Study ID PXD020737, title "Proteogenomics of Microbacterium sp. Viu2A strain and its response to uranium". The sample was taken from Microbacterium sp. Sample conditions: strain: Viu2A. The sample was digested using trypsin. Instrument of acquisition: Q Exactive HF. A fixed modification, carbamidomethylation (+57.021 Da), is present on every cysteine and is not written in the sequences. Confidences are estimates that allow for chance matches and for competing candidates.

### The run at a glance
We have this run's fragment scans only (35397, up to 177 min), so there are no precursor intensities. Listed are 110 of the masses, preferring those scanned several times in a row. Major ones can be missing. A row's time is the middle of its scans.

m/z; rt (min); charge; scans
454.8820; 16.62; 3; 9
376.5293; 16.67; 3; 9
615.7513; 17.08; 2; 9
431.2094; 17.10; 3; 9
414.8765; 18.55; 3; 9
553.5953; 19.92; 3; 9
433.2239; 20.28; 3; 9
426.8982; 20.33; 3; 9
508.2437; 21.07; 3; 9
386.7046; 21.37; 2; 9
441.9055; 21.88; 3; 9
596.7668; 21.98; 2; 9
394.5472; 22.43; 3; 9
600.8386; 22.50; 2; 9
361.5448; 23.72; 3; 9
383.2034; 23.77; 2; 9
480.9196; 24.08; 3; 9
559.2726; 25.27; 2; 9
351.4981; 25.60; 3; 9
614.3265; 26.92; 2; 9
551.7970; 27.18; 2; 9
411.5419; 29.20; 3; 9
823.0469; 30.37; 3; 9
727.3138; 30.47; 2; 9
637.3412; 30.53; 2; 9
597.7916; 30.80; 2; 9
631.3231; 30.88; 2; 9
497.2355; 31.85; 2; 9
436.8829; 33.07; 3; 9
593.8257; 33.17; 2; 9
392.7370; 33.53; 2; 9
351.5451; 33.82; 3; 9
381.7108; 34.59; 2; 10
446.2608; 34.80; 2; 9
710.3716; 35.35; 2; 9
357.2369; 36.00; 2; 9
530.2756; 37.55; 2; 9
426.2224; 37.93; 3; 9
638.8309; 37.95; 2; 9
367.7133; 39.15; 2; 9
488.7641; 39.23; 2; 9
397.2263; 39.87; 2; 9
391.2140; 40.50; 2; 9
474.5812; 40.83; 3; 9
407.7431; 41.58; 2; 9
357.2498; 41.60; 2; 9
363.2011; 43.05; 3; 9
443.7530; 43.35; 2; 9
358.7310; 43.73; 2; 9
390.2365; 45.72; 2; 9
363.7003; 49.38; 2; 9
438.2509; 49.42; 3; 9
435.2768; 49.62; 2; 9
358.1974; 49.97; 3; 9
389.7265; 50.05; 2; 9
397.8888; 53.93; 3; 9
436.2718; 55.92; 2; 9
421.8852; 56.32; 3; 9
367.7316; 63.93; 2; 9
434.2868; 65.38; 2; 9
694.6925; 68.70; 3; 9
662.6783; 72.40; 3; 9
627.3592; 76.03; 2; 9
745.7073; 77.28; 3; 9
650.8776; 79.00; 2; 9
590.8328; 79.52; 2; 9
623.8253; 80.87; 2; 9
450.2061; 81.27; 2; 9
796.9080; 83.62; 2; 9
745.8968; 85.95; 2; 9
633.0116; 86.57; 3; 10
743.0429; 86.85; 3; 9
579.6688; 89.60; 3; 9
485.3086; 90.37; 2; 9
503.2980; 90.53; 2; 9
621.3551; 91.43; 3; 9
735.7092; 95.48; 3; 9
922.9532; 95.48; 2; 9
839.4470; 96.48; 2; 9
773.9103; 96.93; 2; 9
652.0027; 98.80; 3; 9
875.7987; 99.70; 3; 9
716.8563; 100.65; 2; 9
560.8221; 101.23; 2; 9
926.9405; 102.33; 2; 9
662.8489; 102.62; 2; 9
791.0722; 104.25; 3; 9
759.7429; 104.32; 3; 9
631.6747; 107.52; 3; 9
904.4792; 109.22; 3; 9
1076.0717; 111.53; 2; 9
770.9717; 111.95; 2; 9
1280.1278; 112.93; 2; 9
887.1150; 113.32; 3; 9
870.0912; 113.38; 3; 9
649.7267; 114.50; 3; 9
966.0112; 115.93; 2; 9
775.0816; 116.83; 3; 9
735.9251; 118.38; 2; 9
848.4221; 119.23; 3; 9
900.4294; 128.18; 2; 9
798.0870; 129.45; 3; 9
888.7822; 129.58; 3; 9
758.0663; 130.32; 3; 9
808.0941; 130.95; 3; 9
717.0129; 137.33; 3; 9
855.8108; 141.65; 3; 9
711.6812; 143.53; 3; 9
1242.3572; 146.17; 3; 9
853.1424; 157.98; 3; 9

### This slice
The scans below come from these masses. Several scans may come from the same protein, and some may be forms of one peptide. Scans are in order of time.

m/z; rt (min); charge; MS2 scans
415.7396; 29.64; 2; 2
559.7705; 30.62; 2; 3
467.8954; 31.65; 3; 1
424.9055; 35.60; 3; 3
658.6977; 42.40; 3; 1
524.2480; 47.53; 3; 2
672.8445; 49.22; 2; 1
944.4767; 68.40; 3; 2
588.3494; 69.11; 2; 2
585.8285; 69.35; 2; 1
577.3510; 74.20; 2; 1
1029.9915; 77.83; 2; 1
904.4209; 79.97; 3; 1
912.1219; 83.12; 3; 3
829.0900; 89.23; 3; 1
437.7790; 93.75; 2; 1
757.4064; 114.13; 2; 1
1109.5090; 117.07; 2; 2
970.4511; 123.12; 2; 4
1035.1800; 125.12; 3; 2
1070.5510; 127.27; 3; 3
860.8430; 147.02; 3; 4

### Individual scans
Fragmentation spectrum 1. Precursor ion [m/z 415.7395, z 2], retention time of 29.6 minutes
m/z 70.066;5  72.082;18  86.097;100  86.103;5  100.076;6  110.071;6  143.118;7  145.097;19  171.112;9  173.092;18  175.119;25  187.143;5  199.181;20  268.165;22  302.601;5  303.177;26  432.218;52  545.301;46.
Interpretation: ATLIEGAR, confident
Ions assigned:
86.097	immonium L/I
432.218	y4
545.301	y5
303.177	y3
175.119	y1
268.165	b3-H2O
145.097	a2
173.092	b2

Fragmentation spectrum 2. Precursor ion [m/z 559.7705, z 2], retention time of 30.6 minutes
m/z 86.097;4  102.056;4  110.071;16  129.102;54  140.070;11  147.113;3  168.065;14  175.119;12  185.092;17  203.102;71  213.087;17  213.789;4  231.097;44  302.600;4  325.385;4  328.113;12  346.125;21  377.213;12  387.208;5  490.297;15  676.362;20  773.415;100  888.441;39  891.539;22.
Interpretation: TEDPDALTTR, confident
Ions assigned:
773.415	y7
203.102	a2
231.097	b2
888.441	y8
346.125	b3
676.362	y6
213.087	b2-H2O
490.297	y4
328.113	b3-H2O
175.119	y1
377.213	y3
387.208	y7++
102.056	immonium E
86.097	immonium L/I

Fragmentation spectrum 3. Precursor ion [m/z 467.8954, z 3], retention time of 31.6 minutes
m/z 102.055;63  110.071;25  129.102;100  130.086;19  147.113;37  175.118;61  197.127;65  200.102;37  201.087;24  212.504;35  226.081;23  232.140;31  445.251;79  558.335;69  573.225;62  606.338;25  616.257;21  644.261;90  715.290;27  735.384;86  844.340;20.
Interpretation: RDDEGAAELNVGR, confident
Ions assigned:
644.261	b6
445.251	y4
558.335	y5
102.055	immonium E
573.225	b5
175.118	y1
200.102	internal GAA
232.140	y2
201.087	internal AE
844.340	b8

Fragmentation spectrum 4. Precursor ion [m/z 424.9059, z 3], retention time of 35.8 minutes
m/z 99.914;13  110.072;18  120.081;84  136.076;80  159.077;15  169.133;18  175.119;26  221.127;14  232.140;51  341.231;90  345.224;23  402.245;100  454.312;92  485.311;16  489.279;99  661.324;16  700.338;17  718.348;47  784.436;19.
Interpretation: RALITGGDSGIGR, confident
Ions assigned:
402.245	y4
489.279	y5
454.312	b4
341.231	b3
232.140	y2
718.348	y8
175.119	y1
345.224	y3
784.436	b8
700.338	y8-H2O
661.324	y7
159.077	internal TG

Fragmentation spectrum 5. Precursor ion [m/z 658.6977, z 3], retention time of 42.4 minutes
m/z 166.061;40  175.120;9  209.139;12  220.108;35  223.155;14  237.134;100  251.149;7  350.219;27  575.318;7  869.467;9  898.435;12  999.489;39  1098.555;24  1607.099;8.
Interpretation: VHITSPIKVTGEHEATVR, probable
Ions assigned:
237.134	b2
999.489	y9
350.219	b3
1098.555	y10
223.155	internal HI-CO
898.435	y8
209.139	a2
175.120	y1
869.467	y16++
575.318	y5
251.149	internal HI

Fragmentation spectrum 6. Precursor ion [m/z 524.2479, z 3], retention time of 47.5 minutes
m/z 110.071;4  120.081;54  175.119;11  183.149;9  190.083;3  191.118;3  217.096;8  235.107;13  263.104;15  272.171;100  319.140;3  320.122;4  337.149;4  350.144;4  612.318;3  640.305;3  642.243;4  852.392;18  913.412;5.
Interpretation: FDGQPLYEHPDPR, probable
Ions assigned:
272.171	y2
120.081	immonium F
263.104	b2
235.107	a2
175.119	y1
913.412	y7
110.071	immonium H
320.122	b3
350.144	internal HPD
640.305	b6-H2O

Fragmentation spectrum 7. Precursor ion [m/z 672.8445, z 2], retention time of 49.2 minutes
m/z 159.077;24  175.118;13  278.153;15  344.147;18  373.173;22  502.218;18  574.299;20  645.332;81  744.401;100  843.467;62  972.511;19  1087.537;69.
Interpretation: TGVDEVVAEQAAR, confident
Ions assigned:
744.401	y7
645.332	y6
1087.537	y10
843.467	y8
159.077	b2
373.173	b4
574.299	y5
972.511	y9
344.147	internal VDE
502.218	b5
175.118	y1

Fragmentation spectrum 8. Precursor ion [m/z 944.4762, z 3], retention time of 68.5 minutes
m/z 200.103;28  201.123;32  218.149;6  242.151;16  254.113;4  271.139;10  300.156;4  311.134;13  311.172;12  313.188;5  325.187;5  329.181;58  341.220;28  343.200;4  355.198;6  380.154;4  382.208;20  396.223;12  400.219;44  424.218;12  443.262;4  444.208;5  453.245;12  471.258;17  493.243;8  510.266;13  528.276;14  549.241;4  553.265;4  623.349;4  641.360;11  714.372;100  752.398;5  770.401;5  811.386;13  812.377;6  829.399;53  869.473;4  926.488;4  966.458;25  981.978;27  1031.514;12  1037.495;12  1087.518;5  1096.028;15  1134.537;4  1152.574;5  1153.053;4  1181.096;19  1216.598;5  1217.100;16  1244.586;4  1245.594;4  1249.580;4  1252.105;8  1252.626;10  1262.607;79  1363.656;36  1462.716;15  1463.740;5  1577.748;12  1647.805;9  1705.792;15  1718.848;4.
Interpretation: unknown

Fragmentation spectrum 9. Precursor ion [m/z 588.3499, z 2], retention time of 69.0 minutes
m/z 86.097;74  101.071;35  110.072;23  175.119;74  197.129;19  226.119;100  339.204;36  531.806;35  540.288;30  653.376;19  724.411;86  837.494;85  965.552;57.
Interpretation: LPQLAIHLDR, confident
Ions assigned:
226.119	internal PQ
724.411	y6
837.494	y7
86.097	immonium L/I
175.119	y1
965.552	y8
339.204	b3
101.071	immonium Q
531.806	y9++
540.288	y4
110.072	immonium H
653.376	y5

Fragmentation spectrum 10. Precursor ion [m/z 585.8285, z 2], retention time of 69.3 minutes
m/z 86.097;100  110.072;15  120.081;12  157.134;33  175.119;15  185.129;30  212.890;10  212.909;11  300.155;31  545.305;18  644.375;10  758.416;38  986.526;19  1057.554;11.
Interpretation: LADLNVLQER, confident
Ions assigned:
86.097	immonium L/I
758.416	y6
157.134	a2
300.155	b3
185.129	b2
986.526	y8
545.305	y4
175.119	y1
644.375	y5

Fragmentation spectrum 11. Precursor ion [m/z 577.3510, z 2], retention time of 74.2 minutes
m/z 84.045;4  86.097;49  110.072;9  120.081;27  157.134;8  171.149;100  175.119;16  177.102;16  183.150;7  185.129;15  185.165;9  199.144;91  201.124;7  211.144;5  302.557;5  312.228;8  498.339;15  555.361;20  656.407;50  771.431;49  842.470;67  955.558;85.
Interpretation: VVLADTGPLLR, confident
Ions assigned:
171.149	a2
199.144	b2
955.558	y9
842.470	y8
656.407	y6
771.431	y7
86.097	immonium L/I
555.361	y5
175.119	y1
498.339	y4
185.129	internal LA
157.134	internal LA-CO
312.228	b3
183.150	internal PL-CO
211.144	internal PL

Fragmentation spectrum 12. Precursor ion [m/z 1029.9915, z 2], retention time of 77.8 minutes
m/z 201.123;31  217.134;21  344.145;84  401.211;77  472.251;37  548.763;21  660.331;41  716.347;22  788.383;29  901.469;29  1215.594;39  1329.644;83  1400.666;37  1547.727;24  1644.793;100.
Interpretation: DIDAPFANGEQLQSTAPER, confident
Ions assigned:
1644.793	y15
344.145	b3
1329.644	y12
401.211	y3
660.331	y6
1215.594	y11
472.251	y4
1400.666	y13
201.123	a2
788.383	y7
901.469	y8
1547.727	y14

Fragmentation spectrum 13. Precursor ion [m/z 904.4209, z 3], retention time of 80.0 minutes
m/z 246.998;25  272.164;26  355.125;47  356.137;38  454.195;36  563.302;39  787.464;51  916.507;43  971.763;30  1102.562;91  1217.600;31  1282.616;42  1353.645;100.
Interpretation: EGADVAIAHM[Oxidation]PEEQDDAEDTLALVR, possible
Ions assigned:
1102.562	y10
787.464	y7
355.125	b4-H2O
916.507	y8
1282.616	y24-H2O++
356.137	internal AHM[Oxidation]
454.195	b5-H2O
1217.600	y11

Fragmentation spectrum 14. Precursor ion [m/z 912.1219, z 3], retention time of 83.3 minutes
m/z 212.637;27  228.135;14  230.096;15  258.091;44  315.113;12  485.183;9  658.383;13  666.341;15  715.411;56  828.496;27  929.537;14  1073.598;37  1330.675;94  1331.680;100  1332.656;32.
Interpretation: AGVATQEFVSNNSVPCGSTIGPITATR, probable
Ions assigned:
1331.680	y13 13C
1330.675	y13
715.411	y7
258.091	internal PC
1073.598	y11
828.496	y8
230.096	internal PC-CO
228.135	b3
929.537	y9
315.113	internal PCG

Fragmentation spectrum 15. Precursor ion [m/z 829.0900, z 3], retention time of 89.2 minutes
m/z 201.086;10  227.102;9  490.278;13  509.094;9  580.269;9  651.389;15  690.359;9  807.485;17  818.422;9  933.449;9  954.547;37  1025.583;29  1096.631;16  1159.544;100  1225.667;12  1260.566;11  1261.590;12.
Interpretation: RPGQLVVGFAAETPEDQAEMLAR, confident
Ions assigned:
1159.544	y10
954.547	b9
1025.583	b10
807.485	b8
1096.631	b11
651.389	b6
490.278	y4
1225.667	b12
1260.566	y11
201.086	internal AE
227.102	internal PE
818.422	y7
580.269	y10++
933.449	y8
690.359	y6

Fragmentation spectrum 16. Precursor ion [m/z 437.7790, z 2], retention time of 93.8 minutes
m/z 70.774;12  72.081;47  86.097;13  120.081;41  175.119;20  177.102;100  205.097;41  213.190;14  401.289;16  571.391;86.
Interpretation: GFVGLLLR, confident
Ions assigned:
177.102	a2
571.391	y5
72.081	immonium V
120.081	immonium F
205.097	b2
175.119	y1
401.289	y3
86.097	immonium L/I

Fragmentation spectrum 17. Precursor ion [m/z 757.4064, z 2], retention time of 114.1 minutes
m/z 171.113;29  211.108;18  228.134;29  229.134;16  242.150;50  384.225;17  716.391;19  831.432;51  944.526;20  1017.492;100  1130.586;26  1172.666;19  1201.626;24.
Interpretation: AVAAAIWDVIAEER, confident
Ions assigned:
1017.492	y8
831.432	y7
242.150	b3
171.113	b2
1130.586	y9
1201.626	y10
716.391	y6
384.225	b5

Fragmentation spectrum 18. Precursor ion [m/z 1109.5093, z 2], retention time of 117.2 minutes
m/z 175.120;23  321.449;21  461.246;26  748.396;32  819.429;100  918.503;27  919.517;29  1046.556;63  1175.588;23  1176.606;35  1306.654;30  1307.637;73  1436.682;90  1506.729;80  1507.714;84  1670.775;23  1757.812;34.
Interpretation: ADFGASYAEMEQVASSLSQAR, probable
Ions assigned:
819.429	y8
1506.729	y14
1046.556	y10
748.396	y7
1306.654	y12
918.503	y9
461.246	y4
175.120	y1
1175.588	y11

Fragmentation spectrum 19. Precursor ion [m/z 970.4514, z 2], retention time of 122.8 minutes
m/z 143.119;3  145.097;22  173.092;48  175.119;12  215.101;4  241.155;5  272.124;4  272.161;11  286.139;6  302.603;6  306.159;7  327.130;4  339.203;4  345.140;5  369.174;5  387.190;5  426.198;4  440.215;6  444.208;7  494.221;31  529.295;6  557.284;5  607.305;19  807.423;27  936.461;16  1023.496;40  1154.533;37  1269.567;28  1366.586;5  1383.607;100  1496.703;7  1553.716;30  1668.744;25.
Interpretation: TAVDGINDMSESLLGMMR, confident
Ions assigned:
1383.607	y12
173.092	b2
1023.496	y9
1154.533	y10
494.221	y4
1553.716	y14
1269.567	y11
807.423	y7
1668.744	y15
145.097	a2
607.305	y5
936.461	y8
175.119	y1
272.161	b3
444.208	b5
1496.703	y13
306.159	y2
286.139	internal AVD
1366.586	y12-NH3
369.174	b4-H2O
387.190	b4
272.124	internal VDG
426.198	b5-H2O
215.101	internal VD

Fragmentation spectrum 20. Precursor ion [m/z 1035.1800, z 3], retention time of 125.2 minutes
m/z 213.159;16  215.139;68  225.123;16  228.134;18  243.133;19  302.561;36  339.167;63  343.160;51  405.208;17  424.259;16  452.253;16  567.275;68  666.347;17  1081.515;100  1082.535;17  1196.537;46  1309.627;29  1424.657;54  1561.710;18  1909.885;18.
Interpretation: ELGGLDVLVLNAGYQHDIDGFETLETER, probable
Ions assigned:
1081.515	y9
567.275	b6-H2O
215.139	a2
339.167	b4-H2O
1424.657	y12
343.160	internal GGLD
1196.537	y10
1309.627	y11
243.133	b2
228.134	internal LN
1561.710	y13
405.208	y3
666.347	b7-H2O
225.123	b2-H2O
213.159	internal VL
452.253	b5-H2O

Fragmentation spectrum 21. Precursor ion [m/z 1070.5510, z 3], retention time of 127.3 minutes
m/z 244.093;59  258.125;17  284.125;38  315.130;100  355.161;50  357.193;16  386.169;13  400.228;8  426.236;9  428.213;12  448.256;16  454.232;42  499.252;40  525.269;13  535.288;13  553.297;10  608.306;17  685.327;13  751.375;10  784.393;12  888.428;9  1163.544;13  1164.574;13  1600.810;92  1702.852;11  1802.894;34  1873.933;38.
Interpretation: DGAAIAWVVPADAVATTPVQIFGAHTDSPGFK, probable
Ions assigned:
315.130	b4
1600.810	y15
244.093	b3
355.161	internal PADA
454.232	internal PADAV
499.252	b6
1873.933	y18
284.125	internal PAD
1802.894	y17
258.125	internal AW
448.256	y4
357.193	internal AWV
535.288	y5
525.269	internal PADAVA
685.327	b7
1163.544	y11
428.213	b5
784.393	b8
751.375	y7
888.428	y8
426.236	internal TPVQ

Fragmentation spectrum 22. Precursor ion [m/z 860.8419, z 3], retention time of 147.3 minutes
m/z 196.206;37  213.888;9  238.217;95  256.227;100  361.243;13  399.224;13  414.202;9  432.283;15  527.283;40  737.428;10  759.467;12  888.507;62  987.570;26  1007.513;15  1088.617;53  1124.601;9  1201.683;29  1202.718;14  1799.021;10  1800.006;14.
Interpretation: no peptide assigned

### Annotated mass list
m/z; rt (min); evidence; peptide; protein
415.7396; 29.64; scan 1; ATLIEGAR; murE
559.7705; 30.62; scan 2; TEDPDALTTR; mtlD
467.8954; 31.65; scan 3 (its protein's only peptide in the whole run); RDDEGAAELNVGR; alpha-L-fucosidase (A0AAD4A019) (rests on one peptide)
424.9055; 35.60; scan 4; RALITGGDSGIGR; NAD(P)-dependent oxidoreductase (A0A4Y4B7C3)
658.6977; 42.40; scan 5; VHITSPIKVTGEHEATVR; rplI
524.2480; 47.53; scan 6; FDGQPLYEHPDPR; glgB
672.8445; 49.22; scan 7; TGVDEVVAEQAAR; DNA polymerase III subunit delta (A0ACD4B3F4)
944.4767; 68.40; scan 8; unknown; -
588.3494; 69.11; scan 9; LPQLAIHLDR; M18 family aminopeptidase (A0AAJ5VA27)
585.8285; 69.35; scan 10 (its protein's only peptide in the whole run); LADLNVLQER; Polyphosphate kinase 2 family protein (A0ACD4B4C7) (rests on one peptide)
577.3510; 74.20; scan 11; VVLADTGPLLR; M18 family aminopeptidase (A0AAJ5VA27)
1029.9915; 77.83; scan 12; DIDAPFANGEQLQSTAPER; Alpha/beta hydrolase (A0ACD4B3A5)
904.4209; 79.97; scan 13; EGADVAIAHM[Oxidation]PEEQDDAEDTLALVR (uncertain); NAD(P)-dependent oxidoreductase (A0A4Y4B7C3), if the peptide is right
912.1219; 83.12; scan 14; AGVATQEFVSNNSVPCGSTIGPITATR; M18 family aminopeptidase (A0AAJ5VA27)
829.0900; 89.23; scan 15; RPGQLVVGFAAETPEDQAEMLAR; coaBC
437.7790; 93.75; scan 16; GFVGLLLR; mtlD
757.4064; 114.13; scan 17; AVAAAIWDVIAEER; coaBC
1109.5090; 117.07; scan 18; ADFGASYAEMEQVASSLSQAR; WXG100 family type VII secretion target (A0AAD3X157)
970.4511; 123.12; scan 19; TAVDGINDMSESLLGMMR; WXG100 family type VII secretion target (A0AAD3X157)
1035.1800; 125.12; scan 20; ELGGLDVLVLNAGYQHDIDGFETLETER; NAD(P)-dependent oxidoreductase (A0A4Y4B7C3)
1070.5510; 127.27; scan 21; DGAAIAWVVPADAVATTPVQIFGAHTDSPGFK; M18 family aminopeptidase (A0AAJ5VA27)
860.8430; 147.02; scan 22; unknown; -

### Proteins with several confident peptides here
- Scans 2 and 16: 2 peptides of Mannitol-1-phosphate 5-dehydrogenase (mtlD, A0A4Y4B8U3, Microbacterium maritypicum). These scans cover residues 14-21 and 348-357 of its 385 residues.
- Scans 4 and 20: 2 peptides of NAD(P)-dependent oxidoreductase (F6W70_02500, A0A4Y4B7C3, Microbacterium maritypicum). These scans cover residues 52-64 and 126-153 of its 294 residues. Scan 13 may belong here too.
- Scans 9, 11, 14 and 21: 4 peptides of M18 family aminopeptidase (PWF71_14280, A0AAJ5VA27, Microbacterium maritypicum). These scans cover residues 62-93, 139-159 and 361-387 of its 427 residues.
- Scans 15 and 17: 2 peptides of Coenzyme A biosynthesis bifunctional protein CoaBC (coaBC, A0AAD3X4M1, Microbacterium maritypicum). These scans cover residues 321-343 and 393-406 of its 444 residues.
- Scans 18 and 19: 2 peptides of WXG100 family type VII secretion target (F6W70_12220, A0AAD3X157, Microbacterium maritypicum). These scans cover residues 2-22 and 66-83 of its 95 residues.